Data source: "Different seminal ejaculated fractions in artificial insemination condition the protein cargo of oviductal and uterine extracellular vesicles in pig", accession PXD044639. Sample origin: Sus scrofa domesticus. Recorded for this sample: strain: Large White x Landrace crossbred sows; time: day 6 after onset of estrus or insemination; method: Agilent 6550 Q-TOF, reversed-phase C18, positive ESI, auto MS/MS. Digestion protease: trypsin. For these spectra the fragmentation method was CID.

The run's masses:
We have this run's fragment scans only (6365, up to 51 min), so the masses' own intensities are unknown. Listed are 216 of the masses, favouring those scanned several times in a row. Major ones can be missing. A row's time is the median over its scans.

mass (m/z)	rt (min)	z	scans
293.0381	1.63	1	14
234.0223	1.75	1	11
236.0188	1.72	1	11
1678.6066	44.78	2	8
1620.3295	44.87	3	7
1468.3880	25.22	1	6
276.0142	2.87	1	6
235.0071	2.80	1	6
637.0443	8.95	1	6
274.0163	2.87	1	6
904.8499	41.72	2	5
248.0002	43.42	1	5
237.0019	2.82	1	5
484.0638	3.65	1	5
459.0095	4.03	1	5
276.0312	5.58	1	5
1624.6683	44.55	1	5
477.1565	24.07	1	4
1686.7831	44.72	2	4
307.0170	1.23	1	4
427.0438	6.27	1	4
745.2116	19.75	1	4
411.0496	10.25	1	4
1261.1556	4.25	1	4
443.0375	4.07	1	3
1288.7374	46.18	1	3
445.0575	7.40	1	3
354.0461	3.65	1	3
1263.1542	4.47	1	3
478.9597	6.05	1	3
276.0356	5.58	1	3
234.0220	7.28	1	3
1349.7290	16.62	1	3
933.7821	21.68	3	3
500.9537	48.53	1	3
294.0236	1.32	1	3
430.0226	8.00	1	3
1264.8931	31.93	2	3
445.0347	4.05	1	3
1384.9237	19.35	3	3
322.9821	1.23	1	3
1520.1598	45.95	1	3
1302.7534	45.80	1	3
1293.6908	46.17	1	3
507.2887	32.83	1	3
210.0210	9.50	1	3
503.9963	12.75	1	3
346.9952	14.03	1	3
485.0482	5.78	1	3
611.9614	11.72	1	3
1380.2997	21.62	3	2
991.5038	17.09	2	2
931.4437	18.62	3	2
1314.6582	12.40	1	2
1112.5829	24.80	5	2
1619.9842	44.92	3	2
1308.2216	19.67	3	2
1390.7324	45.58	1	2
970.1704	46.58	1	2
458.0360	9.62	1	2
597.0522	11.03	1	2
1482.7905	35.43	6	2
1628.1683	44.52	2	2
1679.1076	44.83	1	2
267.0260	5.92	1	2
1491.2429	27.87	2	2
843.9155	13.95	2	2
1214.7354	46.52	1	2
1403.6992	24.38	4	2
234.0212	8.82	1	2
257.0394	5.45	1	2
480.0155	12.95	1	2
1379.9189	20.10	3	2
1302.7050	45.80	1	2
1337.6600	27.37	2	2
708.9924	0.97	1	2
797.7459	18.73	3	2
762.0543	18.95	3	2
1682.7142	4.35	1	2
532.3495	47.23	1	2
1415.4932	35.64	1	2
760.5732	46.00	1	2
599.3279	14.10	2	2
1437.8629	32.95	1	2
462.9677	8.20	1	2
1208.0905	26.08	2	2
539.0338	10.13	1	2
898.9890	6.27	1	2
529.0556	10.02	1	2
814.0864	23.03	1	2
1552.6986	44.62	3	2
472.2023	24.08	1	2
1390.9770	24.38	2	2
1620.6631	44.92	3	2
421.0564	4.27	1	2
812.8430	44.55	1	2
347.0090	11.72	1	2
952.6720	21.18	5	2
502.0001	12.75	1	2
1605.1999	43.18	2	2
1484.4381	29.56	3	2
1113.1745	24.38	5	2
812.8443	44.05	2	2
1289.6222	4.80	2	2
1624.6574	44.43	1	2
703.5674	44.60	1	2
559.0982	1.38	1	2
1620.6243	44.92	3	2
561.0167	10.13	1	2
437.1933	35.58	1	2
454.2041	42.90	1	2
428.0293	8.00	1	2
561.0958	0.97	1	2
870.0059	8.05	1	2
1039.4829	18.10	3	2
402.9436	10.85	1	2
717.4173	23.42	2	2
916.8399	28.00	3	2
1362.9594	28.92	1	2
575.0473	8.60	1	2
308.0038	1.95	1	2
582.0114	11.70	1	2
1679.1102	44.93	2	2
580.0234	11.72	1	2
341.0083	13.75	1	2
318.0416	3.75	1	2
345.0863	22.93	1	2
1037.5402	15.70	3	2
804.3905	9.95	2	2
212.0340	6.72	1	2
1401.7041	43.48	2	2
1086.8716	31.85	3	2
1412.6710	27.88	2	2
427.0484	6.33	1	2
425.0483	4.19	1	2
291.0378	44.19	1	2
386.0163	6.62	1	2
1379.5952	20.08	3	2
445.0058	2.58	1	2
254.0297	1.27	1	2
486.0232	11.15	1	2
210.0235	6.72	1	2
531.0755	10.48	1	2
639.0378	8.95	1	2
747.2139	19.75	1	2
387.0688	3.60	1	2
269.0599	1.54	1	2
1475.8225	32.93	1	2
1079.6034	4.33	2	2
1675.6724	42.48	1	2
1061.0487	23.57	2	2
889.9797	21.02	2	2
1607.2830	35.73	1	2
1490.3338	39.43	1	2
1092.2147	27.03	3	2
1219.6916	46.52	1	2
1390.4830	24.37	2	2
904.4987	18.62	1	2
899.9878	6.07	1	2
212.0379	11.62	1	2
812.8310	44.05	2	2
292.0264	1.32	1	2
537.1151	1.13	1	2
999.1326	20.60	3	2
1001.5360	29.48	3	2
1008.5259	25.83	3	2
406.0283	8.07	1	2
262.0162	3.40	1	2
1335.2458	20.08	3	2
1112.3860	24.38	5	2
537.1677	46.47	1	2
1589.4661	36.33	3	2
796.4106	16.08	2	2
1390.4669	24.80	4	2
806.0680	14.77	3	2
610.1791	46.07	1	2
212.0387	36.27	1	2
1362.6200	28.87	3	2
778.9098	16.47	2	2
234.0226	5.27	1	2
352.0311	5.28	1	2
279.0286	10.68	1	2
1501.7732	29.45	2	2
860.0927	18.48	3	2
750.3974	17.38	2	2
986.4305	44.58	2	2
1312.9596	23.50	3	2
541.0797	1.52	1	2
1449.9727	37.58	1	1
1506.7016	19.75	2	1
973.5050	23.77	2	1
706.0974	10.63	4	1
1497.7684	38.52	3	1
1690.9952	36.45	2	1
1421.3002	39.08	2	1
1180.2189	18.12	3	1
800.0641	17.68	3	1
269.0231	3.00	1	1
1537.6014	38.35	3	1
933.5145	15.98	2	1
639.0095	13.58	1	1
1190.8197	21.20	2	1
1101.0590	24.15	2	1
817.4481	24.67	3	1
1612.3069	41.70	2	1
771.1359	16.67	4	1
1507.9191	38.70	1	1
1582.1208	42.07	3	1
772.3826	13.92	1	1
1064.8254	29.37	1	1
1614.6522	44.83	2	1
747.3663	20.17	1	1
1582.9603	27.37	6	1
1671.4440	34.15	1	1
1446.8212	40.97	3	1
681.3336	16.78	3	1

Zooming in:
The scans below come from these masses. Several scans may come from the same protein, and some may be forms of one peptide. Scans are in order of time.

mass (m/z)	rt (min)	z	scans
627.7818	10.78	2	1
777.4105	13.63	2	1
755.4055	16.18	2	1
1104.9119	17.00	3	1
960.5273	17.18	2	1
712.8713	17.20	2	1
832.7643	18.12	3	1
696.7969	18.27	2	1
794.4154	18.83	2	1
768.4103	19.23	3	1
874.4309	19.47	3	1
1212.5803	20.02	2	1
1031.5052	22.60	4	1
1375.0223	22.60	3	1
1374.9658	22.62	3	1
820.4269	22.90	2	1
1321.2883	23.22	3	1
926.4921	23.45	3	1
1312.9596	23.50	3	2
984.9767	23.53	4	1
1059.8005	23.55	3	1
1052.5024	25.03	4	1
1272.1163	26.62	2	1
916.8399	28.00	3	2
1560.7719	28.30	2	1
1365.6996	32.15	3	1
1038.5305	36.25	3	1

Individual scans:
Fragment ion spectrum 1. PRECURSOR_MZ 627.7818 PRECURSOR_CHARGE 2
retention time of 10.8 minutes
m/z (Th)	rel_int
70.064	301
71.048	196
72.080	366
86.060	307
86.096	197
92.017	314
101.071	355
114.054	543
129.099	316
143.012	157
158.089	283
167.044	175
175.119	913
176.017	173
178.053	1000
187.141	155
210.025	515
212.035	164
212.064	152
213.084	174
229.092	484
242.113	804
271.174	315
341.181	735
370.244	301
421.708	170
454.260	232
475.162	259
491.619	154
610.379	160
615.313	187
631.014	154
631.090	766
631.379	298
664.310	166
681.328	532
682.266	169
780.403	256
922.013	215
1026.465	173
Assignments: 72.080 [imm. V], 175.119 [y1], 212.064 [b2-NH3], 229.092 [b2], 475.162 [b4], 664.310 [y7-NH3], 681.328 [y7], 780.403 [y8], 1026.465 [y10]
Match: NNMDVGFGSGTR
How sure: 0.90
From: Aminopeptidase N (ANPEP, P15145)

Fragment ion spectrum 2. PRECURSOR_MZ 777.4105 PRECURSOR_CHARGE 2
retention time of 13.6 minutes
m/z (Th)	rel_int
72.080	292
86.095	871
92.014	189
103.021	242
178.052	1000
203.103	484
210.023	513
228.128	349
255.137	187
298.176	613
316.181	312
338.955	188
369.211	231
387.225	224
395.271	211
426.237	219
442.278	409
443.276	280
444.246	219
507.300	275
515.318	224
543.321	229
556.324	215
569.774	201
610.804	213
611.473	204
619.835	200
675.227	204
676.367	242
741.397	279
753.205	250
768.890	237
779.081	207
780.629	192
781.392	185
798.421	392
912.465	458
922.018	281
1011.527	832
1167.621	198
Assignments: 72.080 [imm. V], 86.095 [imm. L/I], 203.103 [b2], 298.176 [b3-H2O], 316.181 [b3], 369.211 [b4-H2O], 387.225 [b4], 426.237 [b5-H2O], 442.278 [y4], 444.246 [b5], 515.318 [a6], 543.321 [b6], 556.324 [y5], 619.835 [y13++], 676.367 [y14++], 741.397 [y7], 781.392 [y8-NH3], 798.421 [y8], 912.465 [y9], 1011.527 [y10], 1167.621 [y12]
Match: TTLAGVVNGANNPGIR
How sure: 0.99
From: Acid sphingomyelinase-like phosphodiesterase (A0A480YIE4)

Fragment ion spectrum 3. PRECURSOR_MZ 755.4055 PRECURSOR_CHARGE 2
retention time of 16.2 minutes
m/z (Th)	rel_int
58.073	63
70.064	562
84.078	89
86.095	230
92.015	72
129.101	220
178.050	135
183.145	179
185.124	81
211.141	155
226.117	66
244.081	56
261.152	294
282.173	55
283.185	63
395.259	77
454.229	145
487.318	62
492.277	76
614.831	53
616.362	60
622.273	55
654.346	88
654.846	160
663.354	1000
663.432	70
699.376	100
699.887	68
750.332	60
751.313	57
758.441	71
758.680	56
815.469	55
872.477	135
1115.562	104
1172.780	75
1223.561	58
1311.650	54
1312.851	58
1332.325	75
Assignments: 70.064 [imm. P], 86.095 [imm. L/I], 129.101 [y1-H2O], 185.124 [b2], 211.141 [int. PL], 261.152 [y2], 395.259 [b4], 454.229 [int. PLNE], 487.318 [y4], 492.277 [b5-NH3], 614.831 [y12++], 616.362 [y5], 654.346 [y13-H2O++], 654.846 [y13-NH3++], 663.354 [y13++], 758.441 [y7], 815.469 [y8], 872.477 [y9], 1115.562 [y11]
Match: LAPLNEGGAAELLNK
How sure: 0.99
From: Leucine zipper transcription factor-like protein 1 (LZTFL1, A0A8D0M0G1)

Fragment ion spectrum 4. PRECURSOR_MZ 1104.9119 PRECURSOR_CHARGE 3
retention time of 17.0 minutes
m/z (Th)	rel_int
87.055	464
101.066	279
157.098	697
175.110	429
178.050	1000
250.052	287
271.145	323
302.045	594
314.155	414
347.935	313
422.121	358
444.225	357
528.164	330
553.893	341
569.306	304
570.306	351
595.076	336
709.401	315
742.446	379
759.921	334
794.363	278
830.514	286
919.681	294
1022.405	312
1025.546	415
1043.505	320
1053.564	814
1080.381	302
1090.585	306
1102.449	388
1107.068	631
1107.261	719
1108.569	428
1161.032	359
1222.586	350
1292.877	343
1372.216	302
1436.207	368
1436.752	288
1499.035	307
Assignments: 87.055 [imm. N], 157.098 [b2], 271.145 [b3], 569.306 [b7], 570.306 [b7 isotope], 1372.216 [y25++]
Match: GVNIGGAGSYIYEKPSAERPQVTGPIEVPVAR selected as M+1
How sure: 0.25
Not ruled out: GVNIGGAGSYIYEKPSAERPQ[+0.9840]VTGPIEVPVAR 0.10
A deamidated peptide is hard to tell from a heavier isotope of the unmodified one.
From: Cysteine rich protein 2 (CRIP2, A0A8D1EN00), if the peptide is right

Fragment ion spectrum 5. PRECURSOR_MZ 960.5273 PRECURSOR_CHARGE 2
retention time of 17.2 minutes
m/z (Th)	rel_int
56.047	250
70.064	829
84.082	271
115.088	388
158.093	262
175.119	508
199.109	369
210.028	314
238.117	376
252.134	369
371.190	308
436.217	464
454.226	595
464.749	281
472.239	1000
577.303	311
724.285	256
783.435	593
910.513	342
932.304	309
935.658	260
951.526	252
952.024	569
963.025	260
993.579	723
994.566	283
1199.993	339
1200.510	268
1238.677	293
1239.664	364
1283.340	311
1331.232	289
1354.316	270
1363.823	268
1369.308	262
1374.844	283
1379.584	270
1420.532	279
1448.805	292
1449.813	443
Assignments: 70.064 [imm. P], 158.093 [y1-NH3], 175.119 [y1], 199.109 [b2], 252.134 [b3-H2O], 371.190 [b4], 454.226 [b5-H2O], 472.239 [b5], 783.435 [y7], 951.526 [precursor-H2O++], 952.024 [precursor-NH3++], 993.579 [y9], 1238.677 [y12], 1448.805 [y14], 1449.813 [y14 isotope]
Match: TPATTPLSGTPLPSPVVER
How sure: 0.90
From: BAR/IMD domain-containing adapter protein 2-like 1 (BAIAP2L1, A0A8D1JGT7)

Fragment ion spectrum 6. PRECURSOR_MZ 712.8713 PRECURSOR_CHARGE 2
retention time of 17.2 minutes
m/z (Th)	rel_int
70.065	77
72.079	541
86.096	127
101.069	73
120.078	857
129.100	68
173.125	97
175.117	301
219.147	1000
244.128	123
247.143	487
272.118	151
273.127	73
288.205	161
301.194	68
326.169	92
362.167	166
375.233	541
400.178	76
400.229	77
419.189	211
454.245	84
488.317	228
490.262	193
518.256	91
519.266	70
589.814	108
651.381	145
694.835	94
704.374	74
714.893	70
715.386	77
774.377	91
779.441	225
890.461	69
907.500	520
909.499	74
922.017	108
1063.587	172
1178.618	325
Assignments: 72.079 [imm. V], 86.096 [imm. L/I], 120.078 [imm. F], 175.117 [y1], 219.147 [a2], 247.143 [b2], 288.205 [y2], 362.167 [b3], 375.233 [y3], 400.178 [int. DGVQ], 419.189 [b4], 454.245 [y7++], 488.317 [y4], 490.262 [a5], 518.256 [b5], 589.814 [y10++], 651.381 [y5], 704.374 [precursor-NH3++], 774.377 [b7], 779.441 [y6], 890.461 [y7-NH3], 907.500 [y7], 1063.587 [y9], 1178.618 [y10]
Match: FVDGVQQYISIR
How sure: 0.99
From: Sodium/nucleoside cotransporter (SLC28A3, A0A8D0MQS3)

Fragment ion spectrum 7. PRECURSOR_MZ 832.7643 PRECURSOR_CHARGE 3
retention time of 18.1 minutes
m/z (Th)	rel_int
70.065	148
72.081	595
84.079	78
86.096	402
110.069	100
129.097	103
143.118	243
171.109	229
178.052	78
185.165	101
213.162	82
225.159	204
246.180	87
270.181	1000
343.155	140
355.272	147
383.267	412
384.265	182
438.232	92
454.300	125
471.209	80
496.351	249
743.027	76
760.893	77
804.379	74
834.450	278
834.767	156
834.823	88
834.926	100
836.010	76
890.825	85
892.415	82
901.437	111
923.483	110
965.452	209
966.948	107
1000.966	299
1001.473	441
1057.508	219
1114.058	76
Assignments: 70.065 [imm. P], 72.081 [imm. V], 86.096 [imm. L/I], 110.069 [imm. H], 143.118 [a2], 246.180 [y2], 270.181 [b3], 355.272 [a4], 383.267 [b4], 496.351 [b5], 804.379 [y6], 901.437 [y7], 965.452 [y15++], 1000.966 [y16++], 1001.473 [y16++ isotope], 1057.508 [b18++], 1114.058 [y18++]
Match: GLVLIAFSQHLQQC[+57.0215]PYEEHVK
How sure: 0.90
From: Albumin (ALB, P08835)

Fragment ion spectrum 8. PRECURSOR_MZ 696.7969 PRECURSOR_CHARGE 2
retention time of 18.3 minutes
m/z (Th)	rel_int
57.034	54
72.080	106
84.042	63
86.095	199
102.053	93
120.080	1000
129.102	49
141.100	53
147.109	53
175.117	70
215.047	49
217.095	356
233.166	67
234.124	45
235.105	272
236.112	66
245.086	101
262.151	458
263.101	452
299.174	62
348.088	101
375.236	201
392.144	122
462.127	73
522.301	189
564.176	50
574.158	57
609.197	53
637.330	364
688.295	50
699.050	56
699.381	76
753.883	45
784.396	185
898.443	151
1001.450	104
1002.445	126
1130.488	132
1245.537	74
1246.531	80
Assignments: 86.095 [imm. L/I], 120.080 [imm. F], 175.117 [y1], 235.105 [a2], 262.151 [y2], 263.101 [b2], 348.088 [int. DEC], 375.236 [y3], 392.144 [b3], 462.127 [int. DECN], 522.301 [y4], 609.197 [b5], 637.330 [y5], 688.295 [precursor-NH3++], 784.396 [y6], 898.443 [y7], 1001.450 [y8], 1002.445 [y8 isotope], 1130.488 [y9], 1245.537 [y10], 1246.531 [y10 isotope]
Match: FDECNFDFISR
How sure: 0.99
From: CD59 glycoprotein (CD59, O62680)

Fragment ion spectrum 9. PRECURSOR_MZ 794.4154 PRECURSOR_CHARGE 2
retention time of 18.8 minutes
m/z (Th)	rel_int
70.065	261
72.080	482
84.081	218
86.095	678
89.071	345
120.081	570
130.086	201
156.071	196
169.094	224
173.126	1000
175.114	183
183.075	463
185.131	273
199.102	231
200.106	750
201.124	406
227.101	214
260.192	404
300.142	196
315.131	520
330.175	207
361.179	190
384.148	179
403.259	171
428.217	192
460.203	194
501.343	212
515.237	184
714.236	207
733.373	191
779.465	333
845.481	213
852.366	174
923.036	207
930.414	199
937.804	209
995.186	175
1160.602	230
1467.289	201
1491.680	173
Assignments: 72.080 [imm. V], 84.081 [imm. K-NH3], 86.095 [imm. L/I], 130.086 [y1-NH3], 183.075 [b2-NH3], 200.106 [b2], 260.192 [y2], 315.131 [b3], 428.217 [b4], 501.343 [y5], 515.237 [b5], 845.481 [y8], 1160.602 [y11]
Match: AQDLSDLENTVAALK
How sure: 0.99
From: Leucine zipper transcription factor-like protein 1 (LZTFL1, A0A8D0M0G1)

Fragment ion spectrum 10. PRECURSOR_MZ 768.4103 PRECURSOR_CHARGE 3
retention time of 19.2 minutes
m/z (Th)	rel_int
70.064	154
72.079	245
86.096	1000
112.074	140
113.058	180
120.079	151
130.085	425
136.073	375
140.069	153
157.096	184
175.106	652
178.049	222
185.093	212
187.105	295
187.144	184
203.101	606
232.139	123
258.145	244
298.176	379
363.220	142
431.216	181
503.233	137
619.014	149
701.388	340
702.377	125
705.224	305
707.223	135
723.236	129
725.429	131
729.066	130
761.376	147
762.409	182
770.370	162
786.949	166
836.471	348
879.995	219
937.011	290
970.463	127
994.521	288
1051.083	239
Assignments: 72.079 [imm. V], 86.096 [imm. L/I], 130.085 [y1-NH3], 136.073 [imm. Y], 175.106 [a2], 185.093 [b2-H2O], 203.101 [b2], 298.176 [b3-H2O], 363.220 [y6++], 431.216 [b4], 725.429 [y6], 762.409 [precursor-H2O+++], 836.471 [y15++], 879.995 [y16++], 937.011 [y17++], 994.521 [y18++], 1051.083 [y19++]
Match: TTLDNSTTVQYAGLLHQLTVK
How sure: 0.90
From: Dynein light chain roadblock-type 2 (DYNLRB2, A0A8D0JX90)

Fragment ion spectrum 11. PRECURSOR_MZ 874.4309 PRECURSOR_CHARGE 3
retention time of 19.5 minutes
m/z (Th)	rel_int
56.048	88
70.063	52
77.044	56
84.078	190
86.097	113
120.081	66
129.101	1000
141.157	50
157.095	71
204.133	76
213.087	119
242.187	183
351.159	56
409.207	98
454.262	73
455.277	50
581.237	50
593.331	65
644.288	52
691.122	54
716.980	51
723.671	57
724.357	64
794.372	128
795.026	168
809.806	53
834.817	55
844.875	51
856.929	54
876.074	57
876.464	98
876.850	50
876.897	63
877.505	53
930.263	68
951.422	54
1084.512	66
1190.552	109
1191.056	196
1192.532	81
Assignments: 70.063 [imm. P], 86.097 [imm. L/I], 120.081 [imm. F], 129.101 [y1-H2O], 204.133 [y2], 242.187 [b2], 454.262 [b4], 1084.512 [y18++], 1190.552 [y20++], 1191.056 [y20++ isotope]
Match: LKPDPVALC[+57.0215]ADFQEDEQKFWGK
How sure: 0.60
From: Albumin (ALB, P08835), if the peptide is right

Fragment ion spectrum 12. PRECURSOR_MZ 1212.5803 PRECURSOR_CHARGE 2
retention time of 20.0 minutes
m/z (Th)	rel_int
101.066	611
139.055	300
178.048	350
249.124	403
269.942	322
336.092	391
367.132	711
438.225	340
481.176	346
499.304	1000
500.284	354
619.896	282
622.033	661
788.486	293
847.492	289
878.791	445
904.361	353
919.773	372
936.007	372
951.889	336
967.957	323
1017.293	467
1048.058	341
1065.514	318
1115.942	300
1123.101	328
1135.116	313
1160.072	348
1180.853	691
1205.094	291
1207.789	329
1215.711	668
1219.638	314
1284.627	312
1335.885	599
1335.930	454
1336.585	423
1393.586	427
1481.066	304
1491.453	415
Assignments: 499.304 [y4]
Match: TLFDQWMSDPENNPIHPNLR
How sure: 0.60
From: Aminopeptidase N (ANPEP, P15145), if the peptide is right

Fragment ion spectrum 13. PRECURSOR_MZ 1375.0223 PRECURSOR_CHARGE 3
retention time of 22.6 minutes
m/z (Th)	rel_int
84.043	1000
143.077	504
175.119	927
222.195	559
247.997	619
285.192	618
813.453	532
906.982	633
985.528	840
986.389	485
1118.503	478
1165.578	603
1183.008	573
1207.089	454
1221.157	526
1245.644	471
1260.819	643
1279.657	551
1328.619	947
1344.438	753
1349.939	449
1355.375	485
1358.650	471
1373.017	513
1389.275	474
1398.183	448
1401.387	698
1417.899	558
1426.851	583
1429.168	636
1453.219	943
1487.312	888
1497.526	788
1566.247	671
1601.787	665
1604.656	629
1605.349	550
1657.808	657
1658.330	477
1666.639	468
Assignments: 175.119 [y1], 813.453 [y14++], 1165.578 [y20++]
Match: STIYC[+57.0215]NAIAQGGQDQWDFAWGQLQQAQLVNEADKLR
How sure: 0.55
From: Aminopeptidase N (ANPEP, P15145), if the peptide is right

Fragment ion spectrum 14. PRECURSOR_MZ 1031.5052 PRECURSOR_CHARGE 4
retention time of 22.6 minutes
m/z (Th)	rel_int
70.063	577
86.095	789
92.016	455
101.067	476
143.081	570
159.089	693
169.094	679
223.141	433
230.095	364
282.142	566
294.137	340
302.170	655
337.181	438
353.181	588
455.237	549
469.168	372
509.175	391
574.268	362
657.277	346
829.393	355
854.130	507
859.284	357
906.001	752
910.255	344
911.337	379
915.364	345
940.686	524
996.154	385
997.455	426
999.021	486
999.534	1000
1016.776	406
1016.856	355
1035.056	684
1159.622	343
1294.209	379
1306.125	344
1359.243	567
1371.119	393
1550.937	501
Assignments: 86.095 [imm. L/I], 302.170 [b3], 906.001 [y16++], 999.021 [y17++]
Match: STIYC[+57.0215]NAIAQGGQDQWDFAWGQLQQAQLVNEADKLR
How sure: 0.60
From: Aminopeptidase N (ANPEP, P15145), if the peptide is right

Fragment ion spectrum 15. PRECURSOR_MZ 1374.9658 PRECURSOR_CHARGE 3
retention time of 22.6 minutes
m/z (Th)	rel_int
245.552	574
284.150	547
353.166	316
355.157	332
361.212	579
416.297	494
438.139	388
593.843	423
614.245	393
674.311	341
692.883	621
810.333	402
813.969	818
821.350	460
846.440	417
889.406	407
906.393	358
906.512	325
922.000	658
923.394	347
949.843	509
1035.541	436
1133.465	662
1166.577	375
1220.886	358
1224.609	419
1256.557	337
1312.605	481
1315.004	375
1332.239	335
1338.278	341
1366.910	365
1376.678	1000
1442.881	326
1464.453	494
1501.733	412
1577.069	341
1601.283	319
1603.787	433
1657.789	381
Assignments: 416.297 [y3], 692.883 [y12++], 810.333 [b7], 906.393 [b8-NH3]
Match: STIYC[+57.0215]NAIAQGGQDQWDFAWGQLQQAQLVNEADKLR
How sure: 0.60
From: Aminopeptidase N (ANPEP, P15145), if the peptide is right

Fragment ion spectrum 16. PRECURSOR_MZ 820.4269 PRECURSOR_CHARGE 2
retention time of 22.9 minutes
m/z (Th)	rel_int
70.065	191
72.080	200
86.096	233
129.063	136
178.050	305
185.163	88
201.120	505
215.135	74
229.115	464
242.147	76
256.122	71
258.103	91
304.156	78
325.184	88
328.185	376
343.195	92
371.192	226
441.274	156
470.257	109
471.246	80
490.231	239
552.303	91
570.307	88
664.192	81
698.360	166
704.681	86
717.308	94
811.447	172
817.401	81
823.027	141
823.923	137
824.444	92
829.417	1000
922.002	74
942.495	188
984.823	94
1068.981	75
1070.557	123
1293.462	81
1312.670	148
Assignments: 70.065 [imm. P], 72.080 [imm. V], 86.096 [imm. L/I], 201.120 [a2], 229.115 [b2], 242.147 [int. QI], 304.156 [y2], 328.185 [b3], 441.274 [b4], 470.257 [int. VLEQ], 490.231 [y3], 552.303 [b5-H2O], 570.307 [b5], 698.360 [b6], 811.447 [b7], 829.417 [y6], 942.495 [y7], 1070.557 [y8], 1312.670 [y10]
Match: DLVLEQIPEIWER
How sure: 0.99
From: Zinc finger MYND domain-containing protein 10 (ZMYND10, A0A8D0KFS8)

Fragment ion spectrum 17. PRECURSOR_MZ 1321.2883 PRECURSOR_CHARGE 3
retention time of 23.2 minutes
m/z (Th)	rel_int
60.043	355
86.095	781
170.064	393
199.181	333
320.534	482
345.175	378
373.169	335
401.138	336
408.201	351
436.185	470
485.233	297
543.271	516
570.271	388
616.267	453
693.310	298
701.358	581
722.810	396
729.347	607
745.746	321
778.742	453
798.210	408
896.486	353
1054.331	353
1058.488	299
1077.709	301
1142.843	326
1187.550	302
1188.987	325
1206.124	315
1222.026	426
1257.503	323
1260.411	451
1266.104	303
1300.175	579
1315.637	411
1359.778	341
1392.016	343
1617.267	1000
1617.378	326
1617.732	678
Assignments: 86.095 [imm. L/I], 345.175 [a4], 373.169 [b4], 543.271 [b6], 701.358 [a7], 729.347 [b7], 1187.550 [y22++], 1315.637 [y13-H2O], 1617.267 [y28++]
Match: SGDILGWPEYQWRPPMPDNYPEGIDLVSDEAEASK
How sure: 0.60
From: Angiotensin-converting enzyme (ACE, F1RRW5), if the peptide is right

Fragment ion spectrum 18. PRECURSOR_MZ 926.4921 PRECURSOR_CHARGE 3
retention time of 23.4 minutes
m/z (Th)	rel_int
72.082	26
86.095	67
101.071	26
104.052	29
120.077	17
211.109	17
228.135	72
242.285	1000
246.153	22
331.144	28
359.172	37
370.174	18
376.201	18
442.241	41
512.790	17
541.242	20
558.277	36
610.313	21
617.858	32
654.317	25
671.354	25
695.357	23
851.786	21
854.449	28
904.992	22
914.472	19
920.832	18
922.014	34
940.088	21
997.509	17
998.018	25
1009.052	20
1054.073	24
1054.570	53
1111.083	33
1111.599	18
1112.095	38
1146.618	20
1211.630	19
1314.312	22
Assignments: 72.082 [imm. V], 86.095 [imm. L/I], 101.071 [imm. Q], 104.052 [imm. M], 211.109 [b2-NH3], 228.135 [b2], 331.144 [int. MQA], 359.172 [b3], 442.241 [y4], 512.790 [y9++], 541.242 [b5-NH3], 558.277 [b5], 617.858 [y11++], 654.317 [b6-NH3], 671.354 [b6], 997.509 [y19++], 998.018 [y19++ isotope], 1054.073 [y20++], 1054.570 [y20++ isotope], 1211.630 [b12-H2O]
Match: LNMQAILDATASQGEPIQELLVTHGK
How sure: 0.90
From: Zinc finger MYND domain-containing protein 10 (ZMYND10, A0A8D0KFS8)

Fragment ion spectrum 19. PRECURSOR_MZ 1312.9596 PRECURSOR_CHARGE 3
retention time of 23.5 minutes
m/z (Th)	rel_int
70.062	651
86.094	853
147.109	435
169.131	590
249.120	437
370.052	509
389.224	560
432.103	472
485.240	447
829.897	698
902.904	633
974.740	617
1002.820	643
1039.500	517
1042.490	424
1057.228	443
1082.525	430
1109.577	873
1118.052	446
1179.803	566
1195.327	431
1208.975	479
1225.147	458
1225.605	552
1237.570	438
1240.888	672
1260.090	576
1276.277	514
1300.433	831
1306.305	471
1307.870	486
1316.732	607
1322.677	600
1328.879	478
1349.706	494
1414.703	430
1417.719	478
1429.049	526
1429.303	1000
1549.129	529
Assignments: 70.062 [imm. P], 86.094 [imm. L/I], 1082.525 [b11], 1118.052 [b22++], 1322.677 [b26++]
Match: VMAVDALASSHPLTTPAEEVNTPAQISEMFDSISYSK
How sure: 0.60
From: Aminopeptidase N (ANPEP, P15145), if the peptide is right

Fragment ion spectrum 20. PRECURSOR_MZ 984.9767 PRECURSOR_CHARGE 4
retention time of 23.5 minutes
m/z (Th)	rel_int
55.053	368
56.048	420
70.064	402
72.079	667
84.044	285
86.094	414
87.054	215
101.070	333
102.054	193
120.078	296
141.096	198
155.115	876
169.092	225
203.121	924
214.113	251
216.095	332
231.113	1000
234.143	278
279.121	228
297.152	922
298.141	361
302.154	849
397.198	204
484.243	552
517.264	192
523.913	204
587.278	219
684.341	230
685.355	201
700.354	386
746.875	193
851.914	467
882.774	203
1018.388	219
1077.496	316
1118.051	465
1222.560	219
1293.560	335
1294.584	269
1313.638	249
Assignments: 70.064 [imm. P], 72.079 [imm. V], 84.044 [imm. E-H2O], 86.094 [imm. L/I], 87.054 [imm. N], 101.070 [imm. Q], 102.054 [imm. E], 120.078 [imm. F], 203.121 [a2], 231.113 [b2], 234.143 [y2], 298.141 [int. PAE], 302.154 [b3], 484.243 [y4], 587.278 [b6], 851.914 [y15++], 1077.496 [y9], 1118.051 [b22++], 1293.560 [y11], 1313.638 [b26-H2O++]
Match: VMAVDALASSHPLTTPAEEVNTPAQISEMFDSISYSK
How sure: 0.60
From: Aminopeptidase N (ANPEP, P15145), if the peptide is right

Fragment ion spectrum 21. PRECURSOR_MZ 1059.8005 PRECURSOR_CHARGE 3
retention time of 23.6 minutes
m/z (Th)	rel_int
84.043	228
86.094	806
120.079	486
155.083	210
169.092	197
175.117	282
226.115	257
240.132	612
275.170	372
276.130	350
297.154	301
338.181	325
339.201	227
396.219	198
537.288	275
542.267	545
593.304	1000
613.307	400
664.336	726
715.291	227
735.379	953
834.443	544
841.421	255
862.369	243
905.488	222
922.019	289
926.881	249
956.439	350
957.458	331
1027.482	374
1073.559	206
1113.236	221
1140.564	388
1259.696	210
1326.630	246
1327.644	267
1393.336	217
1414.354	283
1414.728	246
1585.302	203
Assignments: 84.043 [imm. E-H2O], 86.094 [imm. L/I], 120.079 [imm. F], 175.117 [y1], 240.132 [b3-H2O], 338.181 [y2], 339.201 [int. LQP], 542.267 [y4], 613.307 [y5], 715.291 [b13-H2O++], 841.421 [y7], 862.369 [b15++], 956.439 [y8], 1027.482 [y9], 1140.564 [y10], 1326.630 [y12], 1327.644 [y12 isotope]
Match: GSLQPGHMYEMESEFQGELADDLAGFYR
How sure: 0.90
From: Aminopeptidase N (ANPEP, P15145)

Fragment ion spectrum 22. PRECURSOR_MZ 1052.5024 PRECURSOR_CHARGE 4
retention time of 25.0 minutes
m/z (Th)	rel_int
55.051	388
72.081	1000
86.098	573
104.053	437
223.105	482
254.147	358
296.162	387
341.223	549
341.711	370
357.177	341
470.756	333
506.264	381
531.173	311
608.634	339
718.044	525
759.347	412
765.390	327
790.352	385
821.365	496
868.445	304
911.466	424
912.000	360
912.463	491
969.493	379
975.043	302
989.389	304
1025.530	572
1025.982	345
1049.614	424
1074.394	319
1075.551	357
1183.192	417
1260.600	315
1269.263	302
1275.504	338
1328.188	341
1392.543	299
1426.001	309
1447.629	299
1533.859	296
Assignments: 72.081 [imm. V], 86.098 [imm. L/I], 104.053 [imm. M], 254.147 [b3-H2O], 506.264 [y4], 911.466 [y16++], 1025.530 [y18++]
Match: LGTITPDGADVYSYDEDDMVLDPNLAEHLSHFGIDMLK
How sure: 0.60
From: Ubiquitin carboxyl-terminal hydrolase 5 (USP5, A0A8D0WW96), if the peptide is right

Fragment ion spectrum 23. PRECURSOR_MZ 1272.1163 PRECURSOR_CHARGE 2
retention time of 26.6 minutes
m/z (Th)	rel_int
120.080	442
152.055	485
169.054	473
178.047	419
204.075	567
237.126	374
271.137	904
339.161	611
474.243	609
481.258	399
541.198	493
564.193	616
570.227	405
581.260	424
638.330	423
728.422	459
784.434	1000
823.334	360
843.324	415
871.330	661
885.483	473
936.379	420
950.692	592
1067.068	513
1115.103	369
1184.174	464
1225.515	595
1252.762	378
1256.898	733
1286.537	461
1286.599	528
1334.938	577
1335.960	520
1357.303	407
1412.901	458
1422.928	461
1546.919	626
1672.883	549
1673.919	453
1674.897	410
Assignments: 120.080 [imm. F], 784.434 [y7], 871.330 [b8], 885.483 [y8], 1672.883 [y15]
Match: MFYDDAGAPISVMFLTPGVTPWK
How sure: 0.60
From: Acid sphingomyelinase-like phosphodiesterase (A0A480YIE4), if the peptide is right

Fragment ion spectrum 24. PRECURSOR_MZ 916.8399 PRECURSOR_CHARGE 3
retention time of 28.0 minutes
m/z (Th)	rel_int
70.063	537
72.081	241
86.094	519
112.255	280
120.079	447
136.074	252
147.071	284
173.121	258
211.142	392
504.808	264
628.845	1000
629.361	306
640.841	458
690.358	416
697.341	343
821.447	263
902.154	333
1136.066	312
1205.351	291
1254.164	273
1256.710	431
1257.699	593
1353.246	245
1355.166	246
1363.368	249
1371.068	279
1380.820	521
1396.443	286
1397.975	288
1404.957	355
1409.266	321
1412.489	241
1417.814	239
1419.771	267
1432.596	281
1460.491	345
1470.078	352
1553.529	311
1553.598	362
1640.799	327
Assignments: 70.063 [imm. P], 72.081 [imm. V], 86.094 [imm. L/I], 640.841 [b12++], 1256.710 [y12]
Match: LAQKVPTANLEDVLPLAEDVATILSK
How sure: 0.60
From: Vitamin D-binding protein (GC, A0A8D0T3D6), if the peptide is right

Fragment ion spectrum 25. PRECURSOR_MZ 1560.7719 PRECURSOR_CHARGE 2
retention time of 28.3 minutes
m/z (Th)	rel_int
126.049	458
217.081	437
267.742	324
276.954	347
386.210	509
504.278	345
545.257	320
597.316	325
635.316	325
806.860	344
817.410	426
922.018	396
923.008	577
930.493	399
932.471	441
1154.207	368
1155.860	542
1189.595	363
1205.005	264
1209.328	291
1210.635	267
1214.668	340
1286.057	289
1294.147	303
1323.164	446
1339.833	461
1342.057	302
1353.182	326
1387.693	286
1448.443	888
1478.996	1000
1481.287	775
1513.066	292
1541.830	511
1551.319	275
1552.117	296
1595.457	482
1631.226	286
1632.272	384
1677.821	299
Assignments: 386.210 [y3-NH3], 504.278 [y4], 635.316 [y5], 817.410 [b8], 930.493 [b9], 1189.595 [y10], 1323.164 [y24++]
Match: AFADALEVIPMALAENSGMN[+0.9840]PIQTMTEVR
How sure: 0.40
Not ruled out: PLSQGASWPGNRGGPRAGGQAGAGPHVPC[+57.0215]APR 0.10; AFADALEVIPMALAENSGMNPIQTMTEVR selected as M+1 0.10; AFADALEVIPMALAENSGMNPIQ[+0.9840]TMTEVR 0.10
From: T-complex protein 1 subunit epsilon (A0A8D1CTH2), if the peptide is right

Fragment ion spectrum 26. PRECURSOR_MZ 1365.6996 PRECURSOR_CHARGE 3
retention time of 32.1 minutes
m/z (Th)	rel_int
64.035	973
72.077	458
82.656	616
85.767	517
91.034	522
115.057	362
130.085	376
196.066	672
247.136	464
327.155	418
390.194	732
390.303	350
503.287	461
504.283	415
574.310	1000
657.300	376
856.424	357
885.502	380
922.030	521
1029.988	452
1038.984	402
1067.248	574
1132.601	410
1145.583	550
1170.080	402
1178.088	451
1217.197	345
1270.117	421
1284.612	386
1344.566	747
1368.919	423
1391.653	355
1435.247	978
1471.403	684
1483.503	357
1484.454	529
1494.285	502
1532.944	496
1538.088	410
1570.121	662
Assignments: 130.085 [y1-NH3], 390.194 [y3], 503.287 [y4], 574.310 [y5]
Match: IVPEDFETMLNSNINDLLMVTYLANLTQSQIALNEK
How sure: 0.60
From: Eukaryotic translation initiation factor 3 subunit F (EIF3F, A0A8D0UJ88), if the peptide is right

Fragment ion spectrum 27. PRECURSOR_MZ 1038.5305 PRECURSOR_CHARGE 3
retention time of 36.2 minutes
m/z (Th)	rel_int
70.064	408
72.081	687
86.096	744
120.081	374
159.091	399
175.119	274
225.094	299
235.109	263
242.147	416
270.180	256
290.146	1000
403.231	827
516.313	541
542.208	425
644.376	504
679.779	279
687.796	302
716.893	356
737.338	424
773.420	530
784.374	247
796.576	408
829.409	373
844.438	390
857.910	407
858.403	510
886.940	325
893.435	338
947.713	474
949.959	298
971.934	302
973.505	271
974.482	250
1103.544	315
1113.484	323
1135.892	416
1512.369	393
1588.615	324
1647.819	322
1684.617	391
Assignments: 72.081 [imm. V], 86.096 [imm. L/I], 175.119 [y1], 290.146 [y2], 403.231 [y3], 516.313 [y4], 644.376 [y5], 773.420 [y6], 844.438 [y7], 973.505 [y8]
Match: SQDDEIGDGTTGVVVLAGALLEEAEQLLDR
How sure: 0.90
From: T-complex protein 1 subunit epsilon (A0A8D1CTH2)

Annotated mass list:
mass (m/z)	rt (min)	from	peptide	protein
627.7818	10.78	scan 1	NNMDVGFGSGTR	ANPEP
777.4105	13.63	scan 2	TTLAGVVNGANNPGIR	Acid sphingomyelinase-like phosphodiesterase (A0A480YIE4)
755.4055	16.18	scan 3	LAPLNEGGAAELLNK	LZTFL1
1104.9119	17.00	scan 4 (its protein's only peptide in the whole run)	GVNIGGAGSYIYEKPSAERPQVTGPIEVPVAR selected as M+1 (only a guess)	CRIP2, if the peptide is right (rests on one peptide)
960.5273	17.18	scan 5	TPATTPLSGTPLPSPVVER	BAIAP2L1
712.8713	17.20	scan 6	FVDGVQQYISIR	SLC28A3
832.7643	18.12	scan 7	GLVLIAFSQHLQQC[+57.0215]PYEEHVK	ALB
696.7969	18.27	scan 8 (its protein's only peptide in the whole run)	FDECNFDFISR	CD59 (rests on one peptide)
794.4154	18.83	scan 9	AQDLSDLENTVAALK	LZTFL1
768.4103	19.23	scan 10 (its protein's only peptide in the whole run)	TTLDNSTTVQYAGLLHQLTVK	DYNLRB2 (rests on one peptide)
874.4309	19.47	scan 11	LKPDPVALC[+57.0215]ADFQEDEQKFWGK (uncertain)	ALB, if the peptide is right
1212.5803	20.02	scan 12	TLFDQWMSDPENNPIHPNLR (uncertain)	ANPEP, if the peptide is right
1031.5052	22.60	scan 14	STIYC[+57.0215]NAIAQGGQDQWDFAWGQLQQAQLVNEADKLR (uncertain)	ANPEP, if the peptide is right
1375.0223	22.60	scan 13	STIYC[+57.0215]NAIAQGGQDQWDFAWGQLQQAQLVNEADKLR (uncertain)	ANPEP, if the peptide is right
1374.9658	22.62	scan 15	STIYC[+57.0215]NAIAQGGQDQWDFAWGQLQQAQLVNEADKLR (uncertain)	ANPEP, if the peptide is right
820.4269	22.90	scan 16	DLVLEQIPEIWER	ZMYND10
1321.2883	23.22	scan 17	SGDILGWPEYQWRPPMPDNYPEGIDLVSDEAEASK (uncertain)	ACE, if the peptide is right
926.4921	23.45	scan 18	LNMQAILDATASQGEPIQELLVTHGK	ZMYND10
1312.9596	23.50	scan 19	VMAVDALASSHPLTTPAEEVNTPAQISEMFDSISYSK (uncertain)	ANPEP, if the peptide is right
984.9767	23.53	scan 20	VMAVDALASSHPLTTPAEEVNTPAQISEMFDSISYSK (uncertain)	ANPEP, if the peptide is right
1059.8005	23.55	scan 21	GSLQPGHMYEMESEFQGELADDLAGFYR	ANPEP
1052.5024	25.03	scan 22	LGTITPDGADVYSYDEDDMVLDPNLAEHLSHFGIDMLK (uncertain)	USP5, if the peptide is right
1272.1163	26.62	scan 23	MFYDDAGAPISVMFLTPGVTPWK (uncertain)	Acid sphingomyelinase-like phosphodiesterase (A0A480YIE4), if the peptide is right
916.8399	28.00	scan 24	LAQKVPTANLEDVLPLAEDVATILSK (uncertain)	Vitamin D-binding protein (A0A8D0T3D6), if the peptide is right
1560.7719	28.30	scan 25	AFADALEVIPMALAENSGMN[+0.9840]PIQTMTEVR (only a guess)	T-complex protein 1 subunit epsilon (A0A8D1CTH2), if the peptide is right
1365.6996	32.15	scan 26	IVPEDFETMLNSNINDLLMVTYLANLTQSQIALNEK (uncertain)	EIF3F, if the peptide is right
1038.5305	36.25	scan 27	SQDDEIGDGTTGVVVLAGALLEEAEQLLDR	T-complex protein 1 subunit epsilon (A0A8D1CTH2)

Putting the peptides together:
- Scans 1 and 21: 2 peptides of Aminopeptidase N (ANPEP, P15145). These scans cover residues 163-190 and 921-932 of its 963 residues. Scans 12, 13, 14, 15, 19 and 20 may belong here too.
- Scans 3 and 9: 2 peptides of Leucine zipper transcription factor-like protein 1 (LZTFL1, A0A8D0M0G1). These scans cover residues 159-173 and 226-240 of its 320 residues.
- Scans 16 and 18: 2 peptides of Zinc finger MYND domain-containing protein 10 (ZMYND10, A0A8D0KFS8). These scans cover residues 42-67 and 328-340 of its 440 residues.